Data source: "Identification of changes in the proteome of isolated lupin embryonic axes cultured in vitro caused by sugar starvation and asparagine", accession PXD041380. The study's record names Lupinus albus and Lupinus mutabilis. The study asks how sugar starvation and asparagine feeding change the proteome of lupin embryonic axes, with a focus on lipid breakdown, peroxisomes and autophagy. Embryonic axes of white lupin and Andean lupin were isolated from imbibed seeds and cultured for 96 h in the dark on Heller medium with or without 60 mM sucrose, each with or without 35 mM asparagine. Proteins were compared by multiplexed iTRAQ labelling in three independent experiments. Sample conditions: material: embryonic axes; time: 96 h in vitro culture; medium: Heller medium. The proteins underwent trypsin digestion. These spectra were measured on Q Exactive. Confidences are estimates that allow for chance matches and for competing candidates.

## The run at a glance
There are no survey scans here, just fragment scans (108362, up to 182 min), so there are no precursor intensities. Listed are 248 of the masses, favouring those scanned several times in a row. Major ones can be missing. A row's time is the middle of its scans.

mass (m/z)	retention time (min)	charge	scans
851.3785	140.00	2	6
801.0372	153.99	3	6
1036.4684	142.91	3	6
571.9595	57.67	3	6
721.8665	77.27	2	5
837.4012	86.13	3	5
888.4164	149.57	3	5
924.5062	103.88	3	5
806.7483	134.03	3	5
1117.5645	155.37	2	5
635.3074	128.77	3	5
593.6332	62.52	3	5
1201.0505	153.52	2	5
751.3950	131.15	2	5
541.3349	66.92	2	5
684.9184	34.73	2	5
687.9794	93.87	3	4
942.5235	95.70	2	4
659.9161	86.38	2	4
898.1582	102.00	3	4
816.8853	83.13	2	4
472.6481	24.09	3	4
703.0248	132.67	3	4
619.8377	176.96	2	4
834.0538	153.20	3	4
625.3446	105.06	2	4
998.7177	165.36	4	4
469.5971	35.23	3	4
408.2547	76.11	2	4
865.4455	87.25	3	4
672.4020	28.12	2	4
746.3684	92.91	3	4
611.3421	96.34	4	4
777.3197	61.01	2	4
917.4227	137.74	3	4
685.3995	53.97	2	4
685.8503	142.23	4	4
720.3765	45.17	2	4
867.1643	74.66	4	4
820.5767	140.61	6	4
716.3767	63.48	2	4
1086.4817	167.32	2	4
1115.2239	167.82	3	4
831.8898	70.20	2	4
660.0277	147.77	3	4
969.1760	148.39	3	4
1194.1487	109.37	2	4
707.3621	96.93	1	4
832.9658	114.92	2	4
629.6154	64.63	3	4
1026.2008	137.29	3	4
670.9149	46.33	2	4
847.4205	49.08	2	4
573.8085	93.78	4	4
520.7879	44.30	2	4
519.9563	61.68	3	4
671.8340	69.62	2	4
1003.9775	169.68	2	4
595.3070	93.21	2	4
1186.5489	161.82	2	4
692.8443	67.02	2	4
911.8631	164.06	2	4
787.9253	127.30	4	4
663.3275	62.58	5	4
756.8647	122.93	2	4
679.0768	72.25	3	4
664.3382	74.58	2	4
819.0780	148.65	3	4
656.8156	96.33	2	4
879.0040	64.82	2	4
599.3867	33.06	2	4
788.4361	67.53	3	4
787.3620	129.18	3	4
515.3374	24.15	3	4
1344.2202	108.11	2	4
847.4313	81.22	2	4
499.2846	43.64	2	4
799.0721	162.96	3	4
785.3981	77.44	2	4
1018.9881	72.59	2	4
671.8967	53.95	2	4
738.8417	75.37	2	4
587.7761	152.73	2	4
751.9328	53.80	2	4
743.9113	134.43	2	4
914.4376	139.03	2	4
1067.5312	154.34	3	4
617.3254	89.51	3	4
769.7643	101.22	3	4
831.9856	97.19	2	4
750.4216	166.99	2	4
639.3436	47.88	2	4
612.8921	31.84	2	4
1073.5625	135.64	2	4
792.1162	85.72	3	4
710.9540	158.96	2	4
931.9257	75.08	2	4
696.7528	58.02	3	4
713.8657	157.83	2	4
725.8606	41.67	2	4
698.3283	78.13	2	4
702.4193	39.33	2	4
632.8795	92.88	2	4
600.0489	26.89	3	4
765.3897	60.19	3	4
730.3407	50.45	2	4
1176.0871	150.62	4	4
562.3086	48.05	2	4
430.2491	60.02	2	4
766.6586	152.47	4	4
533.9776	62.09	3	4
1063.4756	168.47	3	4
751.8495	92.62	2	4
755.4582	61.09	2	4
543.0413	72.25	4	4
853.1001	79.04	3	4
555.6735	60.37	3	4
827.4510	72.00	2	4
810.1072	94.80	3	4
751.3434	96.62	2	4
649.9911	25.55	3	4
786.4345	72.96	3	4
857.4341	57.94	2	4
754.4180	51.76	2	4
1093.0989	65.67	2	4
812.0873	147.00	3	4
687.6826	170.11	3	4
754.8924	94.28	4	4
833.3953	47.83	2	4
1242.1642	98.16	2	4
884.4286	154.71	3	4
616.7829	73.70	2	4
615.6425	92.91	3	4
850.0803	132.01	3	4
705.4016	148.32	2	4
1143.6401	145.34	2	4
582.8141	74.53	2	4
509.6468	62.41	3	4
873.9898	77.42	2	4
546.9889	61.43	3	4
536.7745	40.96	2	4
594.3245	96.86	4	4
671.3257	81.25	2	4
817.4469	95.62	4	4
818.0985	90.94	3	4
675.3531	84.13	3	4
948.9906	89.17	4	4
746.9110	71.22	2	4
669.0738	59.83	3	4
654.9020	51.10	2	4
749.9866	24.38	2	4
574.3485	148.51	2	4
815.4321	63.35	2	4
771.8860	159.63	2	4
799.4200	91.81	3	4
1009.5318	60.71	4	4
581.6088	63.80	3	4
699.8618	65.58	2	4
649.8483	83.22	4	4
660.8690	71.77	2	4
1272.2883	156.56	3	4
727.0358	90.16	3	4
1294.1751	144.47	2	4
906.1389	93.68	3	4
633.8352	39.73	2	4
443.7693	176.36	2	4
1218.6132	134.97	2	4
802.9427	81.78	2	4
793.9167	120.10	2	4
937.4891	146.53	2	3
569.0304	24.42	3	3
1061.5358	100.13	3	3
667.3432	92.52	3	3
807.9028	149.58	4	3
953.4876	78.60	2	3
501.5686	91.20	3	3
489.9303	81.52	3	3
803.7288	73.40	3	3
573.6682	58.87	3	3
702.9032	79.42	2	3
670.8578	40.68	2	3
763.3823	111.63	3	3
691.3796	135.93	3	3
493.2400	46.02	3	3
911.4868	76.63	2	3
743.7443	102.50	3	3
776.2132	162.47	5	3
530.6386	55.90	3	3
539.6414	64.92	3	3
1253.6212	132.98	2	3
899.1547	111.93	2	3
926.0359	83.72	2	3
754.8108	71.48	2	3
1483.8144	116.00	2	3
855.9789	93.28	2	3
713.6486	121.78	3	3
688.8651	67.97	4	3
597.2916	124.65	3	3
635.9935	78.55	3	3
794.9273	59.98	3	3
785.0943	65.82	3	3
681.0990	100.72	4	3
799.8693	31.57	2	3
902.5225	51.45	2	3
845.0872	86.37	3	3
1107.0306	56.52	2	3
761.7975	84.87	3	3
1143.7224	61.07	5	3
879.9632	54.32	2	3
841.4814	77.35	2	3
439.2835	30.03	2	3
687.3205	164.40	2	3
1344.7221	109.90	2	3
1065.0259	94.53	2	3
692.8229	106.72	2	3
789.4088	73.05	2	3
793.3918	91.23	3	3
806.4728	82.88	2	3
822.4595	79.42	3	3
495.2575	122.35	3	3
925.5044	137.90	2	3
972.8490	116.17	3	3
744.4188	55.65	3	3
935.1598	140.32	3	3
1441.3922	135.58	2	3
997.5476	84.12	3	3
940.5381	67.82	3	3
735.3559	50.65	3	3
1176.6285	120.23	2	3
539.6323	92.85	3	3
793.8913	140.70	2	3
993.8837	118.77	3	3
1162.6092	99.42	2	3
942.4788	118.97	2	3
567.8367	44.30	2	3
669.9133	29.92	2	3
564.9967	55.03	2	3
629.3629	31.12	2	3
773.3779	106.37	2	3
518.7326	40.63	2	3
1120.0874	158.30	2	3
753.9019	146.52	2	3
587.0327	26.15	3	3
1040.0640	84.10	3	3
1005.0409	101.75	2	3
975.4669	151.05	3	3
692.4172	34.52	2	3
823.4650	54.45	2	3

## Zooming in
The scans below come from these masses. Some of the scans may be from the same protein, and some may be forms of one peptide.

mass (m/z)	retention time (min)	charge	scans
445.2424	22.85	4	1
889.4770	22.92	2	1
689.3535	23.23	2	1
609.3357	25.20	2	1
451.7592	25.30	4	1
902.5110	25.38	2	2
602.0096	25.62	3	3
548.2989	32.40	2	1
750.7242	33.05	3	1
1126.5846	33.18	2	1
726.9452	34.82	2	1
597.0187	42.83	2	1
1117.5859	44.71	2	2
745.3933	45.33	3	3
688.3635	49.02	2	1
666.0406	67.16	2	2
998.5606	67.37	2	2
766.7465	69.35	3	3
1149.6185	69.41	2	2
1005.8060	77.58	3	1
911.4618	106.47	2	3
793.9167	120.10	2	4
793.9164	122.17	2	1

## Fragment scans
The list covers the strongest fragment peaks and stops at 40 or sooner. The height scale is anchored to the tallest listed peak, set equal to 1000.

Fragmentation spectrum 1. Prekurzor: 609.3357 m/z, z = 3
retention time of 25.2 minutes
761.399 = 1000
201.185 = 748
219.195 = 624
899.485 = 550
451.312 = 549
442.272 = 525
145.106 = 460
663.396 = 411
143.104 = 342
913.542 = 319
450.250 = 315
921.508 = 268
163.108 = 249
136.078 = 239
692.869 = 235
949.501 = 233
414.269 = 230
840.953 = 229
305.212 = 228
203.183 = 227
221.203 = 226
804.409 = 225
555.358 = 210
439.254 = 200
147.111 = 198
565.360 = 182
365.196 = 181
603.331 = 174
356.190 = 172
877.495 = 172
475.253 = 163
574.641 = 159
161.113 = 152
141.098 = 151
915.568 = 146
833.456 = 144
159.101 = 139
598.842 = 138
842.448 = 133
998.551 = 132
Peak assignments: -
Matches: no reliable match

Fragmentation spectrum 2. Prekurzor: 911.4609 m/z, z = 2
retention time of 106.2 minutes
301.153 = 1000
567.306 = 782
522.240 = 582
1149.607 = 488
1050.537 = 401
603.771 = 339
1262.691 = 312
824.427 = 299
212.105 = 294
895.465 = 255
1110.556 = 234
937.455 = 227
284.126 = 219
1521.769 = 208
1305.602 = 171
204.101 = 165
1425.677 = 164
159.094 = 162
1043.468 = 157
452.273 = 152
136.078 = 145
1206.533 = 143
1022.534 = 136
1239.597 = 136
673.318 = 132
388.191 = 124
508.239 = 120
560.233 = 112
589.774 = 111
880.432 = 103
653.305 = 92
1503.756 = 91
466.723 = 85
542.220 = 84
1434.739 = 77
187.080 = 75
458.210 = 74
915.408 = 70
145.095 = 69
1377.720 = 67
Peak assignments:
- 284.13: y3-NH3
- 301.15: y3
- 542.22: y6-H2O
- 560.23: y6
- 567.31: b2
- 673.32: y7
- 880.43: b5
- 937.46: b6
- 1050.54: b7
- 1149.61: b8
- 1262.69: b9
- 1377.72: b10
- 1434.74: b11
- 1503.76: b12-H2O
- 1521.77: b12
Matches:
* [iTRAQ8plex]-FDPSEGIVIDGSPNA: confident, 99%
Protein: L-ascorbate peroxidase (Lalb_Chr23g0271061, A0A6A5LSI0, Lupinus albus)

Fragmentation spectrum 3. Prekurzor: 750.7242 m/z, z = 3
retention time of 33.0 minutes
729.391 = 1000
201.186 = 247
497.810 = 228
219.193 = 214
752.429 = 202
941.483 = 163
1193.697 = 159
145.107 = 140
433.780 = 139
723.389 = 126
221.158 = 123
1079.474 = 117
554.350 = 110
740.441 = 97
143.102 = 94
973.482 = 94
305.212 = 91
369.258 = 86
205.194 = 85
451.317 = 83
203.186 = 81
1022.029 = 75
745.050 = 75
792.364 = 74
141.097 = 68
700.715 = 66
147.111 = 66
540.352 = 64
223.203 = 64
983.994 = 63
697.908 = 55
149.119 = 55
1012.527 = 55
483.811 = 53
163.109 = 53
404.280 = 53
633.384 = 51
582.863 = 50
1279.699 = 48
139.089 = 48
Peak assignments:
- 305.21: intact tag
- 369.26: b1++
- 433.78: b2++
- 497.81: b3++
- 554.35: b4++
- 582.86: b5++
- 633.38: b6++
- 697.91: b7++
- 729.39: parent-CH4SO+++
- 745.05: parent-NH3+++
- 792.36: y7-CH4SO
- 1079.47: y10-CH4SO
Matches:
* [iTRAQ8plex]-K[iTRAQ8plex]EQLGTEGYQEM[Oxidation]GR: confident, 99%
Protein: Protein SLE3 (Lalb_Chr07g0192351, A0A6A4QAS6, Lupinus albus)

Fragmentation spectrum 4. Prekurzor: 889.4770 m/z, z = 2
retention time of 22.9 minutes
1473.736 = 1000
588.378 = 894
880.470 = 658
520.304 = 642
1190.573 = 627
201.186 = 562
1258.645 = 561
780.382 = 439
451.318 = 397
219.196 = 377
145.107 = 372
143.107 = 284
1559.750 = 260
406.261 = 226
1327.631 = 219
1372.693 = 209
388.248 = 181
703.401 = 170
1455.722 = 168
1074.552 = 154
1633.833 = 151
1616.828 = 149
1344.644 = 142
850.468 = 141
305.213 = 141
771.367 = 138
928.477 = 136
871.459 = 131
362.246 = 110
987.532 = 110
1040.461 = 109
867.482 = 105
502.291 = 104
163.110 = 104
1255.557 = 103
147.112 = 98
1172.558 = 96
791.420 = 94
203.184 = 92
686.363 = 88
Peak assignments:
- 305.21: intact tag
- 406.26: b1
- 451.32: y1
- 502.29: b2-H2O
- 520.30: b2
- 588.38: y2
- 703.40: y3
- 791.42: b5
- 850.47: y4
- 880.47: parent-H2O++
- 928.48: b6
- 987.53: y5
- 1074.55: y6
- 1172.56: b8-H2O
- 1190.57: b8
- 1258.65: y8
- 1327.63: b9
- 1372.69: y9
Matches:
* [iTRAQ8plex]-TNPSSHFDHK[iTRAQ8plex]: confident, 99%
Protein: glucan endo-1,3-beta-D-glucosidase (Lalb_Chr02g0158391, A0A6A4R2G9, Lupinus albus)

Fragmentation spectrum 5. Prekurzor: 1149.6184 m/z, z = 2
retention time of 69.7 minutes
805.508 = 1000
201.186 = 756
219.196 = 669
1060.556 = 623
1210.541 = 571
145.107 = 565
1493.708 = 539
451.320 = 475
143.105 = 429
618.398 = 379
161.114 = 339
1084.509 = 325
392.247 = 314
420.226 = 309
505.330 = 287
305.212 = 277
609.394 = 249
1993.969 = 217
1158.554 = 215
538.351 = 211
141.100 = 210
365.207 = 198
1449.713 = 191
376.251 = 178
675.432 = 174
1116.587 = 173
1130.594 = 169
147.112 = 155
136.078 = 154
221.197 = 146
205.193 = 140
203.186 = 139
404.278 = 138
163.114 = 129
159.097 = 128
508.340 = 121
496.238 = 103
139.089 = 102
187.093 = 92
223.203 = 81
Peak assignments:
- 305.21: intact tag
- 392.25: b1
- 451.32: y1
- 505.33: b2
- 538.35: y2
- 609.39: y3
- 675.43: b4
- 805.51: y5
- 1130.59: b9-H2O
- 1449.71: y11
- 1493.71: b12
Matches:
* [iTRAQ8plex]-SLLGSSPDSTEDPVASK[iTRAQ8plex]: confident, 99%
Protein: Cleft lip and palate transmembrane protein (Lalb_Chr12g0202711, A0A6A4PMI2, Lupinus albus)

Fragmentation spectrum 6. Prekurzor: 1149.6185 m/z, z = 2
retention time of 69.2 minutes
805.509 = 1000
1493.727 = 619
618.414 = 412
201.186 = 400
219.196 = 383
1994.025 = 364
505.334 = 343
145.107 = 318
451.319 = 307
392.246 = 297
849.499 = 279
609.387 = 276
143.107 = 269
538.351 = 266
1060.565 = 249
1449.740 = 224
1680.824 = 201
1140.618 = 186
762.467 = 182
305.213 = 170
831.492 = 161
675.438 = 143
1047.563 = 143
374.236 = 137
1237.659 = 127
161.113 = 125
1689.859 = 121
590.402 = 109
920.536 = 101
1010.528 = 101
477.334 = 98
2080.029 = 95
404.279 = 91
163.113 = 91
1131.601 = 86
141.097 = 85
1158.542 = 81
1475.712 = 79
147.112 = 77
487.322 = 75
Same precursor as scan 5. Recurring here: scan 5's b2, b4, b12, y1, y2, y3, y5 and y11.
Peak assignments:
- 305.21: intact tag
- 392.25: b1
- 451.32: y1
- 477.33: a2
- 487.32: b2-H2O
- 505.33: b2
- 538.35: y2
- 609.39: y3
- 618.41: b3
- 675.44: b4
- 762.47: b5
- 805.51: y5
- 831.49: b6-H2O
- 849.50: b6
- 920.54: y6
- 1140.62: parent-H2O++
- 1237.66: y9
- 1449.74: y11
- 1475.71: b12-H2O
- 1493.73: b12
- 1680.82: y14
- 1689.86: b14
Matches:
* [iTRAQ8plex]-SLLGSSPDSTEDPVASK[iTRAQ8plex]: confident, 99%
Protein: Cleft lip and palate transmembrane protein (Lalb_Chr12g0202711, A0A6A4PMI2, Lupinus albus)

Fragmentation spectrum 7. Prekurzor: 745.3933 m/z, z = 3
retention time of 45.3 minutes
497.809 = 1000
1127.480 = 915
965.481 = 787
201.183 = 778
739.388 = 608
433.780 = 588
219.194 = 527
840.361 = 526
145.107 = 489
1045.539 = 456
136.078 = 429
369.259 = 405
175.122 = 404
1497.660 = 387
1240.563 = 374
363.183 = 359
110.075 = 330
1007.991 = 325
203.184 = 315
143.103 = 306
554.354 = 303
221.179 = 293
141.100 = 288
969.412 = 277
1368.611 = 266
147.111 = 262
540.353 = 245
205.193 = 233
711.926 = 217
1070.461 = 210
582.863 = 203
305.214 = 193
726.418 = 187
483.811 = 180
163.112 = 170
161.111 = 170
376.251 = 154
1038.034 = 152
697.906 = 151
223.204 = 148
Relative to scan 3, this peptide measures about 15.99 Da lighter. The peaks in common include that scan's b1++, b2++, b3++, b4++, b5++ and b7++.
Peak assignments:
- 136.08: imm(Y)
- 175.12: y1
- 305.21: intact tag
- 363.18: y3
- 369.26: b1++
- 433.78: b2++
- 497.81: b3++
- 554.35: b4++
- 582.86: b5++
- 697.91: b7++
- 726.42: b8++
- 739.39: parent-H2O+++
- 840.36: y7
- 969.41: y8
- 1070.46: y9
- 1127.48: y10
- 1240.56: y11
- 1368.61: y12
- 1497.66: y13
Matches:
* [iTRAQ8plex]-K[iTRAQ8plex]EQLGTEGYQEMGR: confident, 99%
Protein: Protein SLE3 (Lalb_Chr07g0192351, A0A6A4QAS6, Lupinus albus)

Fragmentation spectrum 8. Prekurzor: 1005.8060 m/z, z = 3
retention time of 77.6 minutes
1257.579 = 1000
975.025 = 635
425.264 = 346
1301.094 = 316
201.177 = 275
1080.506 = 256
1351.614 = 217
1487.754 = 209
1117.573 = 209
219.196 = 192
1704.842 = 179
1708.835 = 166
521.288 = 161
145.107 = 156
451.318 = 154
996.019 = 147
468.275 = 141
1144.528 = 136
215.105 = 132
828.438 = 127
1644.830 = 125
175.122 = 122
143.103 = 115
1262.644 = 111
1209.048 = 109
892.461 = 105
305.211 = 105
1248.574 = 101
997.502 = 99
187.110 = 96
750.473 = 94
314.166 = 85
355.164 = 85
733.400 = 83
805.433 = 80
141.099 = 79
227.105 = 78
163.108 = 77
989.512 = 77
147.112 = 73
Peak assignments:
- 175.12: y1
- 187.11: a2
- 215.11: b2
- 314.17: b3
- 355.16: internal PEQ
- 425.26: y3
- 828.44: y16++
- 892.46: y8
- 989.51: y9
- 997.50: y19-NH3++
- 1080.51: y20++
- 1117.57: y11
- 1144.53: y21++
- 1209.05: y22++
- 1248.57: y23-H2O++
- 1257.58: y23++
- 1301.09: y24++
- 1351.61: y25++
Matches:
* VDVTSPEQC[Methylthio]PEEGRLPDAGPPSPADHLR: fairly confident, 90%
Protein: L-ascorbate peroxidase (Lalb_Chr23g0271061, A0A6A5LSI0, Lupinus albus)

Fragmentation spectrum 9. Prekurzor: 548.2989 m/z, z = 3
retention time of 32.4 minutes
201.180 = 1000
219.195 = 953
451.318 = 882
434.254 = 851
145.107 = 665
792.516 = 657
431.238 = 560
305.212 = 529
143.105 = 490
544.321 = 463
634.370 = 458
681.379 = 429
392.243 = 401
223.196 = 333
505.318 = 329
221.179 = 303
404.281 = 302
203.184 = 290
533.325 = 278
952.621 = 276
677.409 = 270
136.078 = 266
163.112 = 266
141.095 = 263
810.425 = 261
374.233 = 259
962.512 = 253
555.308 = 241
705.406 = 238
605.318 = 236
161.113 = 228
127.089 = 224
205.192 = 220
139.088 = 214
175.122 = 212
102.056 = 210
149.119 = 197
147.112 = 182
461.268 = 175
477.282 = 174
Peak assignments:
- 102.06: imm(E)
- 175.12: y1
- 305.21: intact tag
- 392.24: b1
- 431.24: y4
- 544.32: y5
- 634.37: b3
- 681.38: y6
- 705.41: b4
- 810.43: y7
- 962.51: b6
Matches:
* [iTRAQ8plex]-SLEAQQ[Deamidated]HLAQGR: fairly confident, 95%
Protein: a variant or close relative of Protein SLE3 (Lalb_Chr07g0192351, A0A6A4QAS6, Lupinus albus)

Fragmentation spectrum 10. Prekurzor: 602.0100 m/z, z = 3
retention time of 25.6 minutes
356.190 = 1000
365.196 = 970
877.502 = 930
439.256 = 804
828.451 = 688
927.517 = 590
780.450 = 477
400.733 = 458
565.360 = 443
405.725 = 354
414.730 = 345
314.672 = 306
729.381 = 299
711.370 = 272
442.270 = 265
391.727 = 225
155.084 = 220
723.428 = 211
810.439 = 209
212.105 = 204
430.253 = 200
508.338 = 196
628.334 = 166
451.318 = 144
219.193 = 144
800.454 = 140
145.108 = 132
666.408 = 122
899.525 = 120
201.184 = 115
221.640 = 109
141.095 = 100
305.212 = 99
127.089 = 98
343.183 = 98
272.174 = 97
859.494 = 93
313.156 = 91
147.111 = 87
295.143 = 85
Peak assignments:
- 221.64: b1++
- 305.21: intact tag
- 314.67: b3++
- 356.19: b4-H2O++
- 365.20: b4++
- 405.73: b5-H2O++
- 414.73: b5++
- 430.25: y7-H2O++
- 439.26: y7++
- 442.27: b1
- 451.32: y1
- 508.34: y2
- 565.36: y3
- 628.33: b3
- 666.41: y4
- 711.37: b4-H2O
- 723.43: y5
- 729.38: b4
- 780.45: y6
- 800.45: a5
- 810.44: b5-H2O
- 828.45: b5
- 859.49: y7-H2O
- 877.50: y7
- 899.53: a6
- 927.52: b6
Matches:
* [iTRAQ8plex]-HGETVVPGGTGGK[iTRAQ8plex]: confident, 99%
Protein: Protein SLE3 (Lalb_Chr07g0192351, A0A6A4QAS6, Lupinus albus)

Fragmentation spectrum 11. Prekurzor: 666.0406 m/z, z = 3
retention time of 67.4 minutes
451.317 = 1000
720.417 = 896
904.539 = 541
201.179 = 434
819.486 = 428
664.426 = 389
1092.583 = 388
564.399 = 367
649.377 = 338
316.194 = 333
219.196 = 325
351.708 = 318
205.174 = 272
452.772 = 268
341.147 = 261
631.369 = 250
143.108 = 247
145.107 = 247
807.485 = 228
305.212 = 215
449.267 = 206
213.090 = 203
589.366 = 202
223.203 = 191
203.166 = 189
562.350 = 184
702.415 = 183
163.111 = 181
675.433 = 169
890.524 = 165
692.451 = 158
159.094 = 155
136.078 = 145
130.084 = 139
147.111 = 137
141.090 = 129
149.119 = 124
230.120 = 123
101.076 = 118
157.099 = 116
Peak assignments:
- 305.21: intact tag
- 341.15: internal PDQ
- 449.27: b2
- 451.32: y1
- 452.77: y5++
- 562.35: b3
- 564.40: y2
- 631.37: b4-H2O
- 649.38: b4
- 675.43: y3-NH3
- 692.45: y3
- 702.42: b5-H2O
- 720.42: b5
- 807.49: y4
- 819.49: b6
- 890.52: b7
- 904.54: y5
- 1092.58: b9
Matches:
* [iTRAQ8plex]-GSISAVASDPDQLK[iTRAQ8plex]: confident, 99%
Protein: L-ascorbate peroxidase (Lalb_Chr23g0271061, A0A6A5LSI0, Lupinus albus)

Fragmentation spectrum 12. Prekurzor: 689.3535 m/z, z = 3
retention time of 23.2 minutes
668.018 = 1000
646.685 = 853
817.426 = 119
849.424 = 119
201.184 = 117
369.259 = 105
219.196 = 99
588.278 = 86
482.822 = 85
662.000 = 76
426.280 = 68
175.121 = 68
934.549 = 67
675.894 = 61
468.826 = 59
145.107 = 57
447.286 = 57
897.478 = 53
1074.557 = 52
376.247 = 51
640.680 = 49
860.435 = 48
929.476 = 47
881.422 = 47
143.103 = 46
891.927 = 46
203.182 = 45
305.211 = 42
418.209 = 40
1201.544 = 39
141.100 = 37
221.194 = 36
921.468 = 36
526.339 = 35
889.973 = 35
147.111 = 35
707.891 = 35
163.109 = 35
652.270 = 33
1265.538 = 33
Peak assignments:
- 175.12: y1
- 305.21: intact tag
- 369.26: b1++
- 426.28: b3++
- 482.82: b4++
- 526.34: b5++
- 652.27: y6
- 668.02: parent-CH4SO+++
- 707.89: b8++
- 1265.54: y13-CH4SO
Matches:
* [iTRAQ8plex]-K[iTRAQ8plex]GGLSTM[Oxidation]DM[Oxidation]SGGER: fairly confident, 90%
Protein: a variant or close relative of Protein SLE3 (Lalb_Chr07g0192351, A0A6A4QAS6, Lupinus albus)

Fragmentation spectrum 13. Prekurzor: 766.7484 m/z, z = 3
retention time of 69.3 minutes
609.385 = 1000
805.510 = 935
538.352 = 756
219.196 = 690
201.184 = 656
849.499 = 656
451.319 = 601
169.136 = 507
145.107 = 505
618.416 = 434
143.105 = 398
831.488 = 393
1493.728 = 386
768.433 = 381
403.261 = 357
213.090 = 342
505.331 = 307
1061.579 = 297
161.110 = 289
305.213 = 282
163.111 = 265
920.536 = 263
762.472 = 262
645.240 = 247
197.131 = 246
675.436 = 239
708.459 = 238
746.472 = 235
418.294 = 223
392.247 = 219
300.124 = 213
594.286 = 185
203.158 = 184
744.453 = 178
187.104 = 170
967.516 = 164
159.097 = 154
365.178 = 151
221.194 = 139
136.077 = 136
Same neutral mass as scan 6, in a different charge state and at about the same time. Recurring here: scan 6's b5, b6, b12, y1, y2, y3, y5 and y6.
Peak assignments:
- 169.14: internal PV-CO
- 197.13: internal PV
- 213.09: internal PD
- 305.21: intact tag
- 392.25: b1
- 403.26: y5++
- 451.32: y1
- 505.33: b2
- 538.35: y2
- 609.39: y3
- 618.42: b3
- 645.24: internal PDSTED
- 675.44: b4
- 708.46: y4
- 744.45: b5-H2O
- 762.47: b5
- 805.51: y5
- 831.49: b6-H2O
- 849.50: b6
- 920.54: y6
- 1061.58: b8
- 1493.73: b12
Matches:
* [iTRAQ8plex]-SLLGSSPDSTEDPVASK[iTRAQ8plex]: confident, 99%
Protein: Cleft lip and palate transmembrane protein (Lalb_Chr12g0202711, A0A6A4PMI2, Lupinus albus)

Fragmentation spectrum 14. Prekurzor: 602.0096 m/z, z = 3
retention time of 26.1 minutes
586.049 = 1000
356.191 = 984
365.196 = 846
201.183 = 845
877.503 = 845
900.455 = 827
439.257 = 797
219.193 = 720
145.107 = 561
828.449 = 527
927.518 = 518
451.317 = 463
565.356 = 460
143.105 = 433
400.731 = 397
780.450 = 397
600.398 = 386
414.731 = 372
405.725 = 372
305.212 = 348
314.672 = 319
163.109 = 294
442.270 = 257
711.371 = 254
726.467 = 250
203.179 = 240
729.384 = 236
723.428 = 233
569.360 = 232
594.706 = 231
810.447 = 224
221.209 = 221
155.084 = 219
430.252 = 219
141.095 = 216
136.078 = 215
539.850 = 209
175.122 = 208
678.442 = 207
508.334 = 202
The same precursor as scan 10. Recurring here: that scan's b6, y1, y2, y3, y5, y6, y7 and y7++.
Peak assignments:
- 305.21: intact tag
- 314.67: b3++
- 356.19: b4-H2O++
- 365.20: b4++
- 405.73: b5-H2O++
- 414.73: b5++
- 430.25: y7-H2O++
- 439.26: y7++
- 442.27: b1
- 451.32: y1
- 508.33: y2
- 565.36: y3
- 711.37: b4-H2O
- 723.43: y5
- 729.38: b4
- 780.45: y6
- 810.45: b5-H2O
- 828.45: b5
- 877.50: y7
- 927.52: b6
Matches:
* [iTRAQ8plex]-HGETVVPGGTGGK[iTRAQ8plex]: confident, 99%
Protein: Protein SLE3 (Lalb_Chr07g0192351, A0A6A4QAS6, Lupinus albus)

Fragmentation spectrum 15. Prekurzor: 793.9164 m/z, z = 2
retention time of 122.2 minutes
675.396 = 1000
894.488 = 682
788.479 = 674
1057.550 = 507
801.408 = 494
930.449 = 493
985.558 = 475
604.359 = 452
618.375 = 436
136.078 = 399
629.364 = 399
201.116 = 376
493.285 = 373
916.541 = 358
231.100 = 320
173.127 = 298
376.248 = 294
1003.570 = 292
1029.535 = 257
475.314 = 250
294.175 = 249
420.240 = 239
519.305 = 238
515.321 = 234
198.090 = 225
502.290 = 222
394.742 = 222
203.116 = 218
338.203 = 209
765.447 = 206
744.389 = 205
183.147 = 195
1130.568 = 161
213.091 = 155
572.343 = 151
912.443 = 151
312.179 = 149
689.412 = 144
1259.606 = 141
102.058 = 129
Peak assignments:
- 136.08: imm(Y)
- 420.24: b1
- 519.31: b2
- 618.38: b3
- 765.45: b4
- 894.49: b5
- 1057.55: b6
Matches:
* [iTRAQ8plex]-DVVFEYPITEA: confident, 99%
Protein: 40S ribosomal protein S7 (Lalb_Chr22g0353141, A0A6A5N6E6, Lupinus albus)

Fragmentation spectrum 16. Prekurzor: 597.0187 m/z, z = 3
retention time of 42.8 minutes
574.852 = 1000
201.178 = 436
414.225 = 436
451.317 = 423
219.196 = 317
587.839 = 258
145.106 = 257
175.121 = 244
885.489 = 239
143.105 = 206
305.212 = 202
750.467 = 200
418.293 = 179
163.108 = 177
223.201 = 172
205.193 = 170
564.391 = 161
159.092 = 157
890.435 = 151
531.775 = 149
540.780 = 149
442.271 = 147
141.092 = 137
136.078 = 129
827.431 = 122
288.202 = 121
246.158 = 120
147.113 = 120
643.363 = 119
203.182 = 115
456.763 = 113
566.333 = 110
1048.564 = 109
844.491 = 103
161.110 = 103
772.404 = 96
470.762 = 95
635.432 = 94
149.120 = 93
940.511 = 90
Peak assignments:
- 305.21: intact tag
- 414.23: b6++
- 442.27: b1
- 451.32: y1
- 470.76: b7++
- 566.33: b3-H2O
- 635.43: y3
- 750.47: y4
- 827.43: b6
- 940.51: b7
Matches:
* [iTRAQ8plex]-HAAN[Deamidated]AGLVN[Deamidated]ALK[iTRAQ8plex]: fairly confident, 90%
Protein: L-ascorbate peroxidase (Lalb_Chr23g0271061, A0A6A5LSI0, Lupinus albus)

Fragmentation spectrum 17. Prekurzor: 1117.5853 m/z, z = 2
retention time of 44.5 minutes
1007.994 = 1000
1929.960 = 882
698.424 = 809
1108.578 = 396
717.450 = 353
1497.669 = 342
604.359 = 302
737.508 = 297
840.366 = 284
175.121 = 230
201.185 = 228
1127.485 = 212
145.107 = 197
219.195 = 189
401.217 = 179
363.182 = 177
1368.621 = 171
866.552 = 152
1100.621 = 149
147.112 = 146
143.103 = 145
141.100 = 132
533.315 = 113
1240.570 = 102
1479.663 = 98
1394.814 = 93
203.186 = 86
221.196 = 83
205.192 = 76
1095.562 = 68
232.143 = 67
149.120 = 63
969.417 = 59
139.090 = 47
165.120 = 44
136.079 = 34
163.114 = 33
The same neutral mass as scan 7, at another charge. Shared peaks include that scan's y1, y3, y7, y8, y10, y11, y12 and y13.
Peak assignments:
- 175.12: y1
- 232.14: y2
- 363.18: y3
- 737.51: b1
- 840.37: y7
- 866.55: b2
- 969.42: y8
- 1108.58: parent-H2O++
- 1127.49: y10
- 1240.57: y11
- 1368.62: y12
- 1394.81: b7
- 1479.66: y13-H2O
- 1497.67: y13
Matches:
* [iTRAQ8plex]-K[iTRAQ8plex]EQLGTEGYQEMGR: confident, 99%
Protein: Protein SLE3 (Lalb_Chr07g0192351, A0A6A4QAS6, Lupinus albus)

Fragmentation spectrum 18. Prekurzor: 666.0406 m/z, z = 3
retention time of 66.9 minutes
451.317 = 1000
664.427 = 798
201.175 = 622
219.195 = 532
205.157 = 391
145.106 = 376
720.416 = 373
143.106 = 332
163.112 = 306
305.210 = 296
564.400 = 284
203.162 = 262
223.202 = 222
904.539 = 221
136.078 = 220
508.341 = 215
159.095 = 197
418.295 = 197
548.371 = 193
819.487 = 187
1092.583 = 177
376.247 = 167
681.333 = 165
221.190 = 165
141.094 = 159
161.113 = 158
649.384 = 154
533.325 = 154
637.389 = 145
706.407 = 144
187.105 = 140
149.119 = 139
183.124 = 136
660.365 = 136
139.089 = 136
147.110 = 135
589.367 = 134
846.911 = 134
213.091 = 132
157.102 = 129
Same precursor as scan 11. Shared peaks include scan 11's b4, b5, b6, b9, y1, y2 and y5.
Peak assignments:
- 305.21: intact tag
- 451.32: y1
- 564.40: y2
- 649.38: b4
- 660.37: parent-NH3+++
- 720.42: b5
- 819.49: b6
- 904.54: y5
- 1092.58: b9
Matches:
* [iTRAQ8plex]-GSISAVASDPDQLK[iTRAQ8plex]: fairly confident, 85%
Protein: L-ascorbate peroxidase (Lalb_Chr23g0271061, A0A6A5LSI0, Lupinus albus)

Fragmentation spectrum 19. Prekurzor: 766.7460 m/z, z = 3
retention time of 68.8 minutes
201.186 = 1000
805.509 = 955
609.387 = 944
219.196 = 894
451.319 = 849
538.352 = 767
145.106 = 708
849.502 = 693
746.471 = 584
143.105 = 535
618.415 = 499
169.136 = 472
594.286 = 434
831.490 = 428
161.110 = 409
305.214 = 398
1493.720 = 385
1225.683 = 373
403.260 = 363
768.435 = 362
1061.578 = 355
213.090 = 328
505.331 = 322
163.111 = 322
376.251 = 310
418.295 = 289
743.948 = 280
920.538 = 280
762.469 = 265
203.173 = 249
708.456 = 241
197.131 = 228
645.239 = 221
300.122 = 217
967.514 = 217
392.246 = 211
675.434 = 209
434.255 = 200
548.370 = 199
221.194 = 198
The same neutral mass as scan 5, at another charge. The peaks in common include scan 5's b1, b2, b4, b12, y1, y2, y3 and y5.
Peak assignments:
- 169.14: internal PV-CO
- 197.13: internal PV
- 213.09: internal PD
- 300.12: internal SPD
- 305.21: intact tag
- 392.25: b1
- 403.26: y5++
- 451.32: y1
- 505.33: b2
- 538.35: y2
- 609.39: y3
- 618.42: b3
- 645.24: internal PDSTED
- 675.43: b4
- 708.46: y4
- 762.47: b5
- 805.51: y5
- 831.49: b6-H2O
- 849.50: b6
- 920.54: y6
- 1061.58: b8
- 1493.72: b12
Matches:
* [iTRAQ8plex]-SLLGSSPDSTEDPVASK[iTRAQ8plex]: confident, 99%
Protein: Cleft lip and palate transmembrane protein (Lalb_Chr12g0202711, A0A6A4PMI2, Lupinus albus)

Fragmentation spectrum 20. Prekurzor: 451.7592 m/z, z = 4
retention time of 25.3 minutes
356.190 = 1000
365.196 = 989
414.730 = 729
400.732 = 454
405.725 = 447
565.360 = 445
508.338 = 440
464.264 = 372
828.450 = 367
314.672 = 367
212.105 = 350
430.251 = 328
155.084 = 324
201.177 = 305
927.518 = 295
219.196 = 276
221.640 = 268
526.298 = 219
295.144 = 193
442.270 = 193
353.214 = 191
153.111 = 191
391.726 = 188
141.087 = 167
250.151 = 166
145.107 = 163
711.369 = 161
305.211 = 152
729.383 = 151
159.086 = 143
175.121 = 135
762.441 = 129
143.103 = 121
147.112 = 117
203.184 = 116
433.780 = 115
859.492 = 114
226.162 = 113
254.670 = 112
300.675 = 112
Same neutral mass as scan 10, in a different charge state and at about the same time. The peaks in common include scan 10's b3++, b4, b4++, b5, b5++, b6, y2 and y3.
Peak assignments:
- 221.64: b1++
- 226.16: y1++
- 250.15: b2++
- 254.67: y2++
- 305.21: intact tag
- 314.67: b3++
- 353.21: y5-H2O++
- 356.19: b4-H2O++
- 365.20: b4++
- 405.73: b5-H2O++
- 414.73: b5++
- 430.25: y7-H2O++
- 442.27: b1
- 464.26: b6++
- 508.34: y2
- 565.36: y3
- 711.37: b4-H2O
- 729.38: b4
- 762.44: y6-H2O
- 828.45: b5
- 859.49: y7-H2O
- 927.52: b6
Matches:
* [iTRAQ8plex]-HGETVVPGGTGGK[iTRAQ8plex]: confident, 99%
Protein: Protein SLE3 (Lalb_Chr07g0192351, A0A6A4QAS6, Lupinus albus)

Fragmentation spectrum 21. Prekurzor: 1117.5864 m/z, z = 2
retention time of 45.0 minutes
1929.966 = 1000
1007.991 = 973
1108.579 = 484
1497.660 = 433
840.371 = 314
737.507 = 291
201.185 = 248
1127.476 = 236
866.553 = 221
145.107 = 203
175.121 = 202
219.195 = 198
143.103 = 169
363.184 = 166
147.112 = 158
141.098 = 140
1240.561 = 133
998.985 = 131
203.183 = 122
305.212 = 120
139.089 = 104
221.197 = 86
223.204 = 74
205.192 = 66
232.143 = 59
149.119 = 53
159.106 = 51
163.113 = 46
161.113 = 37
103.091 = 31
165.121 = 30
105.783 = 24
Same neutral mass as scan 7, at another charge and at about the same time. Shared peaks include that scan's y1, y3, y7, y10, y11 and y13.
Peak assignments:
- 175.12: y1
- 232.14: y2
- 305.21: intact tag
- 363.18: y3
- 737.51: b1
- 840.37: y7
- 866.55: b2
- 1108.58: parent-H2O++
- 1127.48: y10
- 1240.56: y11
- 1497.66: y13
Matches:
* [iTRAQ8plex]-K[iTRAQ8plex]EQLGTEGYQEMGR: confident, 99%
Protein: Protein SLE3 (Lalb_Chr07g0192351, A0A6A4QAS6, Lupinus albus)

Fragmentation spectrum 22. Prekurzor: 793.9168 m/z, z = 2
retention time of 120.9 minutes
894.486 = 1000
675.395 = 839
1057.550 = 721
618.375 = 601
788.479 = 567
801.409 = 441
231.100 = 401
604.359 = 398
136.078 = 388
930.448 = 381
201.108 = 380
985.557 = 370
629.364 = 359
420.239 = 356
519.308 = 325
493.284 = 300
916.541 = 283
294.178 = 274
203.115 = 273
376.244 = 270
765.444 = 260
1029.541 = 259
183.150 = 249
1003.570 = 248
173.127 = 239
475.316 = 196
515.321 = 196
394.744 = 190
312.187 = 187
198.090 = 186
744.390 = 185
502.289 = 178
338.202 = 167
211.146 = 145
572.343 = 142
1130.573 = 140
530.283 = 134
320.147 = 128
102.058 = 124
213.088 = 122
The same precursor as scan 15. The peaks in common include scan 15's b1, b2, b3, b4, b5 and b6.
Peak assignments:
- 136.08: imm(Y)
- 320.15: y3
- 420.24: b1
- 519.31: b2
- 530.28: y5
- 618.38: b3
- 765.44: b4
- 894.49: b5
- 1057.55: b6
Matches:
* [iTRAQ8plex]-DVVFEYPITEA: confident, 99%
Protein: 40S ribosomal protein S7 (Lalb_Chr22g0353141, A0A6A5N6E6, Lupinus albus)

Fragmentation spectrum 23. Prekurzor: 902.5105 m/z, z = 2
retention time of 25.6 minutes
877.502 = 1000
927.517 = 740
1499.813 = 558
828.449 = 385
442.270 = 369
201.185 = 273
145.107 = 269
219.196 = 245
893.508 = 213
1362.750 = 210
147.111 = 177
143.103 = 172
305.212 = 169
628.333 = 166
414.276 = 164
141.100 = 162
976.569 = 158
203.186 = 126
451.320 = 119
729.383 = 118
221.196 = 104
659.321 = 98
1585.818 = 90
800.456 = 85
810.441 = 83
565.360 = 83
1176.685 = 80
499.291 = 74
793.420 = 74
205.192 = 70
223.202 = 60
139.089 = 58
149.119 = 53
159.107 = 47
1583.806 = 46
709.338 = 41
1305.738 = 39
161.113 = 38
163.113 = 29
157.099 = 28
Same neutral mass as scan 14, at another charge. Recurring here: scan 14's b1, b4, b5, b6, y1, y3 and y7.
Peak assignments:
- 305.21: intact tag
- 414.28: a1
- 442.27: b1
- 451.32: y1
- 499.29: b2
- 565.36: y3
- 628.33: b3
- 729.38: b4
- 800.46: a5
- 810.44: b5-H2O
- 828.45: b5
- 877.50: y7
- 893.51: parent-H2O++
- 927.52: b6
- 976.57: y8
- 1176.69: y10
- 1305.74: y11
- 1362.75: y12
Matches:
* [iTRAQ8plex]-HGETVVPGGTGGK[iTRAQ8plex]: confident, 99%
Protein: Protein SLE3 (Lalb_Chr07g0192351, A0A6A4QAS6, Lupinus albus)

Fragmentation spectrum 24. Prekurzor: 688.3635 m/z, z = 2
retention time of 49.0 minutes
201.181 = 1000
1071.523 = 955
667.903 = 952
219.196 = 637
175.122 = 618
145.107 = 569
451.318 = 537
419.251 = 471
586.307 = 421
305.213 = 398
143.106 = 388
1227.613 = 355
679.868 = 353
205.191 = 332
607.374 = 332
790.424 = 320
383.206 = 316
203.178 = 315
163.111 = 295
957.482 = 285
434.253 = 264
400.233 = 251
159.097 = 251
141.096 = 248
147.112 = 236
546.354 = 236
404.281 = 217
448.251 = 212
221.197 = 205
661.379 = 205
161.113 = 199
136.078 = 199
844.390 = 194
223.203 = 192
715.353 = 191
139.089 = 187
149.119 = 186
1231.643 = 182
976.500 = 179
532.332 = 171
Peak assignments:
- 175.12: y1
- 305.21: intact tag
- 383.21: y3-NH3
- 400.23: y3
- 419.25: b1
- 532.33: b2
- 586.31: y4
- 661.38: b3
- 715.35: y5
- 790.42: b4
- 844.39: y6
- 957.48: y7
- 976.50: b5
Matches:
* [iTRAQ8plex]-NIEEWPQR: confident, 99%
Protein: L-ascorbate peroxidase (Lalb_Chr23g0271061, A0A6A5LSI0, Lupinus albus)

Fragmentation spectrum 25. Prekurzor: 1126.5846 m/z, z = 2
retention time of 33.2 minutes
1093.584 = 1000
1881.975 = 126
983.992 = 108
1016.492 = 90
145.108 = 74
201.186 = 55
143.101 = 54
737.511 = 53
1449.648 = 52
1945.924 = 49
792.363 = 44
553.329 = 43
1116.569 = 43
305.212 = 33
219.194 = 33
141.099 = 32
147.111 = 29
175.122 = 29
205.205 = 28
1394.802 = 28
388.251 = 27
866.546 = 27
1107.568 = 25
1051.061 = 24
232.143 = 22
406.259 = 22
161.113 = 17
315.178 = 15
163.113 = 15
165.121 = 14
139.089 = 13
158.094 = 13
Peak assignments:
- 158.09: y1-NH3
- 175.12: y1
- 232.14: y2
- 305.21: intact tag
- 315.18: y3-CH4SO
- 737.51: b1
- 792.36: y7-CH4SO
- 866.55: b2
- 1093.58: parent-CH4SO++
- 1116.57: parent-H2O++
- 1394.80: b7
- 1449.65: y13-CH4SO
Matches:
* [iTRAQ8plex]-K[iTRAQ8plex]EQLGTEGYQEM[Oxidation]GR with an M+2 precursor: leaning, 70%
Protein: Protein SLE3 (Lalb_Chr07g0192351, A0A6A4QAS6, Lupinus albus), if the peptide is right

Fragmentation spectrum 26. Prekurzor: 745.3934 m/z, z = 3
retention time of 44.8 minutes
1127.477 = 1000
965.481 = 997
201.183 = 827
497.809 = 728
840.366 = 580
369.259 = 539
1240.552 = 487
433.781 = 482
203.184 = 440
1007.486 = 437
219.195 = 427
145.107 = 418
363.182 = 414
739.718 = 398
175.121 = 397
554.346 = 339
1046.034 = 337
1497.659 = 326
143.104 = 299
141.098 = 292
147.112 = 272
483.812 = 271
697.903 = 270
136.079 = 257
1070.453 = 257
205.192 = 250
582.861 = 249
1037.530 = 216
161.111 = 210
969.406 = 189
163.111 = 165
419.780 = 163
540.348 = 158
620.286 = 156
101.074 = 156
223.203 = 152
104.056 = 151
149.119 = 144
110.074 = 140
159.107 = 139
Same neutral mass as scan 21, at another charge and at about the same time. Recurring here: that scan's y1, y3, y7, y10, y11 and y13.
Peak assignments:
- 136.08: imm(Y)
- 175.12: y1
- 363.18: y3
- 369.26: b1++
- 433.78: b2++
- 497.81: b3++
- 554.35: b4++
- 582.86: b5++
- 620.29: y5
- 697.90: b7++
- 739.72: parent-NH3+++
- 840.37: y7
- 969.41: y8
- 1070.45: y9
- 1127.48: y10
- 1240.55: y11
- 1497.66: y13
Matches:
* [iTRAQ8plex]-K[iTRAQ8plex]EQLGTEGYQEMGR: confident, 99%
Protein: Protein SLE3 (Lalb_Chr07g0192351, A0A6A4QAS6, Lupinus albus)

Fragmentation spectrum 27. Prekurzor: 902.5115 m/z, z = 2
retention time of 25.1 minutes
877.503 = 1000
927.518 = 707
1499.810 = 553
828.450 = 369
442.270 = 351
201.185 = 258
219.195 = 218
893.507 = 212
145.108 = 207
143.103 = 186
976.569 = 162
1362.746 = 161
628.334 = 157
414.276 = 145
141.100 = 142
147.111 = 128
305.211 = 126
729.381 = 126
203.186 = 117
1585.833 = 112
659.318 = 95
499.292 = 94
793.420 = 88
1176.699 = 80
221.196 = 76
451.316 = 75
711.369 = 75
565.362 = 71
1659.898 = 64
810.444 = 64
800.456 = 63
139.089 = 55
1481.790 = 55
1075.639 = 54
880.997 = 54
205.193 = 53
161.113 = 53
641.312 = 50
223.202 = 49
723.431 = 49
The same neutral mass as scan 10, in a different charge state. Shared peaks include scan 10's b3, b4, b5, b6, y1, y3, y5 and y7.
Peak assignments:
- 305.21: intact tag
- 414.28: a1
- 442.27: b1
- 451.32: y1
- 499.29: b2
- 565.36: y3
- 628.33: b3
- 711.37: b4-H2O
- 723.43: y5
- 729.38: b4
- 800.46: a5
- 810.44: b5-H2O
- 828.45: b5
- 877.50: y7
- 893.51: parent-H2O++
- 927.52: b6
- 976.57: y8
- 1075.64: y9
- 1362.75: y12
Matches:
* [iTRAQ8plex]-HGETVVPGGTGGK[iTRAQ8plex]: confident, 99%
Protein: Protein SLE3 (Lalb_Chr07g0192351, A0A6A4QAS6, Lupinus albus)

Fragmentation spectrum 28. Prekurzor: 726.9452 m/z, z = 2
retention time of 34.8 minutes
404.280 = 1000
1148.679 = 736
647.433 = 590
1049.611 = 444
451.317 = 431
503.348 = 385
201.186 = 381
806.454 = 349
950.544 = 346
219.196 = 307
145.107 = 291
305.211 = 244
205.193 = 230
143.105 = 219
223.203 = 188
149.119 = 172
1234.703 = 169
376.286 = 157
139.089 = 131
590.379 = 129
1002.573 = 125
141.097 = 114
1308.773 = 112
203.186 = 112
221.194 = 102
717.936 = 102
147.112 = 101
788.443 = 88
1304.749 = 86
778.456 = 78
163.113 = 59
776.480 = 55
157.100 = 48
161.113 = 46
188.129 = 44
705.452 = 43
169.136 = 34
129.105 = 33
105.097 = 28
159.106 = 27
Peak assignments:
- 305.21: intact tag
- 376.29: a1
- 404.28: b1
- 451.32: y1
- 503.35: b2
- 590.38: b3
- 647.43: y3
- 717.94: parent-H2O++
- 776.48: y4
- 778.46: a5
- 788.44: b5-H2O
- 806.45: b5
- 950.54: y6
- 1002.57: b7
- 1049.61: y7
Matches:
* [iTRAQ8plex]-VVSSEPVK[iTRAQ8plex]: confident, 99%
Protein: Putative Zinc finger, RanBP2-type (Lalb_Chr22g0358481, A0A6A5N7H1, Lupinus albus)

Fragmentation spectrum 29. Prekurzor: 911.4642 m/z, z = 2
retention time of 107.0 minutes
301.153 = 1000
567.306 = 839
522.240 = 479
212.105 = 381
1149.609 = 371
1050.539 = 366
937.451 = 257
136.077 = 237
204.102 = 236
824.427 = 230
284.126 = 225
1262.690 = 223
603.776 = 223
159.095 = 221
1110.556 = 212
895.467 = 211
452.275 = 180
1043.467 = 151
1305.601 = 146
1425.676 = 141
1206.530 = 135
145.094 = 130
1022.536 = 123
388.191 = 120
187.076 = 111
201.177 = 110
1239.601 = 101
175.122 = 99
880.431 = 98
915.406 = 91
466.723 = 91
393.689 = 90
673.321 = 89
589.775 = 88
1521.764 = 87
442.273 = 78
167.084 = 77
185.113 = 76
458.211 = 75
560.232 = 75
Same precursor as scan 2. Recurring here: that scan's b6, b7, b8, b9, b12, y3, y6 and y7.
Peak assignments:
- 284.13: y3-NH3
- 301.15: y3
- 452.28: b1
- 560.23: y6
- 567.31: b2
- 673.32: y7
- 880.43: b5
- 937.45: b6
- 1050.54: b7
- 1149.61: b8
- 1262.69: b9
- 1521.76: b12
Matches:
* [iTRAQ8plex]-FDPSEGIVIDGSPNA: confident, 99%
Protein: L-ascorbate peroxidase (Lalb_Chr23g0271061, A0A6A5LSI0, Lupinus albus)

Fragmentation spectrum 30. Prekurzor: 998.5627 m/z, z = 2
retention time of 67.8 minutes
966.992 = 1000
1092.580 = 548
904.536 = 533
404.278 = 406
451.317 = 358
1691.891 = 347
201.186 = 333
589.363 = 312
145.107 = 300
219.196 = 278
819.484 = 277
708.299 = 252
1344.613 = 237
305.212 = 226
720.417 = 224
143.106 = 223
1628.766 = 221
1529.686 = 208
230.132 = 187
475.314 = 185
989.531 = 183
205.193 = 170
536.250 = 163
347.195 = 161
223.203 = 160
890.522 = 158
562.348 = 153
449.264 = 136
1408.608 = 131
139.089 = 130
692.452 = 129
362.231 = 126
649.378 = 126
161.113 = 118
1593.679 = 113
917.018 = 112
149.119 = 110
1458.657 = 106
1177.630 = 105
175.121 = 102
The same neutral mass as scan 11, in a different charge state and at about the same time. Recurring here: scan 11's b4, b5, b6, b7, b9, y1, y3 and y5.
Peak assignments:
- 305.21: intact tag
- 362.23: b1
- 449.26: b2
- 451.32: y1
- 562.35: b3
- 649.38: b4
- 692.45: y3
- 720.42: b5
- 819.48: b6
- 890.52: b7
- 904.54: y5
- 1092.58: b9
- 1177.63: y8
Matches:
* [iTRAQ8plex]-GSISAVASDPDQLK[iTRAQ8plex]: confident, 99%
Protein: L-ascorbate peroxidase (Lalb_Chr23g0271061, A0A6A5LSI0, Lupinus albus)

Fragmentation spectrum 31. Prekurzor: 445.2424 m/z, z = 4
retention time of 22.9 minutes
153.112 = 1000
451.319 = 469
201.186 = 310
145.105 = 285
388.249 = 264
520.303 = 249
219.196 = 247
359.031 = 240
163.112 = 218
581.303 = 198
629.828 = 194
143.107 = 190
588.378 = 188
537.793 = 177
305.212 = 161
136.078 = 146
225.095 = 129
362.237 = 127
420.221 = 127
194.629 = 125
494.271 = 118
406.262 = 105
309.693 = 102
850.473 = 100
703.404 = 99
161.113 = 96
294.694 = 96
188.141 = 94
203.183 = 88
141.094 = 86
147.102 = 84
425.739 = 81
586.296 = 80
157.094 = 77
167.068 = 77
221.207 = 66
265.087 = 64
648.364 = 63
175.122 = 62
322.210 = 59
Same neutral mass as scan 4, in a different charge state and at about the same time. The peaks in common include scan 4's b1, b2, y1, y2, y3 and y4.
Peak assignments:
- 294.69: y2++
- 305.21: intact tag
- 406.26: b1
- 420.22: y8+++
- 425.74: y4++
- 451.32: y1
- 494.27: y5++
- 520.30: b2
- 581.30: y7++
- 588.38: y2
- 629.83: y8++
- 703.40: y3
- 850.47: y4
Matches:
* [iTRAQ8plex]-TNPSSHFDHK[iTRAQ8plex]: confident, 99%
Protein: glucan endo-1,3-beta-D-glucosidase (Lalb_Chr02g0158391, A0A6A4R2G9, Lupinus albus)

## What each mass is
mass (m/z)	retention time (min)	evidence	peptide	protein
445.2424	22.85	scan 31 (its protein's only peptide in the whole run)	[iTRAQ8plex]-TNPSSHFDHK[iTRAQ8plex]	glucan endo-1,3-beta-D-glucosidase (A0A6A4R2G9) (rests on one peptide)
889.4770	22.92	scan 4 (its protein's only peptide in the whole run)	[iTRAQ8plex]-TNPSSHFDHK[iTRAQ8plex]	glucan endo-1,3-beta-D-glucosidase (A0A6A4R2G9) (rests on one peptide)
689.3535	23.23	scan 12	[iTRAQ8plex]-K[iTRAQ8plex]GGLSTM[Oxidation]DM[Oxidation]SGGER	a variant or close relative of Protein SLE3 (A0A6A4QAS6)
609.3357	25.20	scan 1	unknown	-
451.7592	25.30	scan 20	[iTRAQ8plex]-HGETVVPGGTGGK[iTRAQ8plex]	Protein SLE3 (A0A6A4QAS6)
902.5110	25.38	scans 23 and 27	[iTRAQ8plex]-HGETVVPGGTGGK[iTRAQ8plex]	Protein SLE3 (A0A6A4QAS6)
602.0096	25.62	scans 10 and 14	[iTRAQ8plex]-HGETVVPGGTGGK[iTRAQ8plex]	Protein SLE3 (A0A6A4QAS6)
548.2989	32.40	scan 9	[iTRAQ8plex]-SLEAQQ[Deamidated]HLAQGR	a variant or close relative of Protein SLE3 (A0A6A4QAS6)
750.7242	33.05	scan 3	[iTRAQ8plex]-K[iTRAQ8plex]EQLGTEGYQEM[Oxidation]GR	Protein SLE3 (A0A6A4QAS6)
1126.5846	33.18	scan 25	[iTRAQ8plex]-K[iTRAQ8plex]EQLGTEGYQEM[Oxidation]GR with an M+2 precursor (uncertain)	Protein SLE3 (A0A6A4QAS6), if the peptide is right
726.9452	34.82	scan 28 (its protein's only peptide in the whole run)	[iTRAQ8plex]-VVSSEPVK[iTRAQ8plex]	Putative Zinc finger, RanBP2-type (A0A6A5N7H1) (rests on one peptide)
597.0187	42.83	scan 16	[iTRAQ8plex]-HAAN[Deamidated]AGLVN[Deamidated]ALK[iTRAQ8plex]	L-ascorbate peroxidase (A0A6A5LSI0)
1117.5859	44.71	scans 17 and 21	[iTRAQ8plex]-K[iTRAQ8plex]EQLGTEGYQEMGR	Protein SLE3 (A0A6A4QAS6)
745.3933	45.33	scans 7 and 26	[iTRAQ8plex]-K[iTRAQ8plex]EQLGTEGYQEMGR	Protein SLE3 (A0A6A4QAS6)
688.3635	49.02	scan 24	[iTRAQ8plex]-NIEEWPQR	L-ascorbate peroxidase (A0A6A5LSI0)
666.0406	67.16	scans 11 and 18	[iTRAQ8plex]-GSISAVASDPDQLK[iTRAQ8plex]	L-ascorbate peroxidase (A0A6A5LSI0)
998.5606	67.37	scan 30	[iTRAQ8plex]-GSISAVASDPDQLK[iTRAQ8plex]	L-ascorbate peroxidase (A0A6A5LSI0)
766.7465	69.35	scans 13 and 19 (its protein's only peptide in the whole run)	[iTRAQ8plex]-SLLGSSPDSTEDPVASK[iTRAQ8plex]	Cleft lip and palate transmembrane protein (A0A6A4PMI2) (rests on one peptide)
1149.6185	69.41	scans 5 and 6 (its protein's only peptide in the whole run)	[iTRAQ8plex]-SLLGSSPDSTEDPVASK[iTRAQ8plex]	Cleft lip and palate transmembrane protein (A0A6A4PMI2) (rests on one peptide)
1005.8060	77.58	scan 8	VDVTSPEQC[Methylthio]PEEGRLPDAGPPSPADHLR	L-ascorbate peroxidase (A0A6A5LSI0)
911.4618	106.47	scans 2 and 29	[iTRAQ8plex]-FDPSEGIVIDGSPNA	L-ascorbate peroxidase (A0A6A5LSI0)
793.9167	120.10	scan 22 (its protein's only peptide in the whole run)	[iTRAQ8plex]-DVVFEYPITEA	40S ribosomal protein S7 (A0A6A5N6E6) (rests on one peptide)
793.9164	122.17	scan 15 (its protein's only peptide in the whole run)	[iTRAQ8plex]-DVVFEYPITEA	40S ribosomal protein S7 (A0A6A5N6E6) (rests on one peptide)

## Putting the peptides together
- Scans 2, 8, 11, 16, 18, 24, 29 and 30: 5 peptides of L-ascorbate peroxidase (Lalb_Chr23g0271061, A0A6A5LSI0, Lupinus albus). These scans cover residues 93-106, 139-146, 161-172, 213-240 and 362-376 of its 376 residues.
- Scans 3, 7, 9, 10, 12, 14, 17, 20, 21, 23, 26 and 27: 4 peptides of Protein SLE3 (Lalb_Chr07g0192351, A0A6A4QAS6, Lupinus albus) or of its close relatives. Scan 25 may belong here too.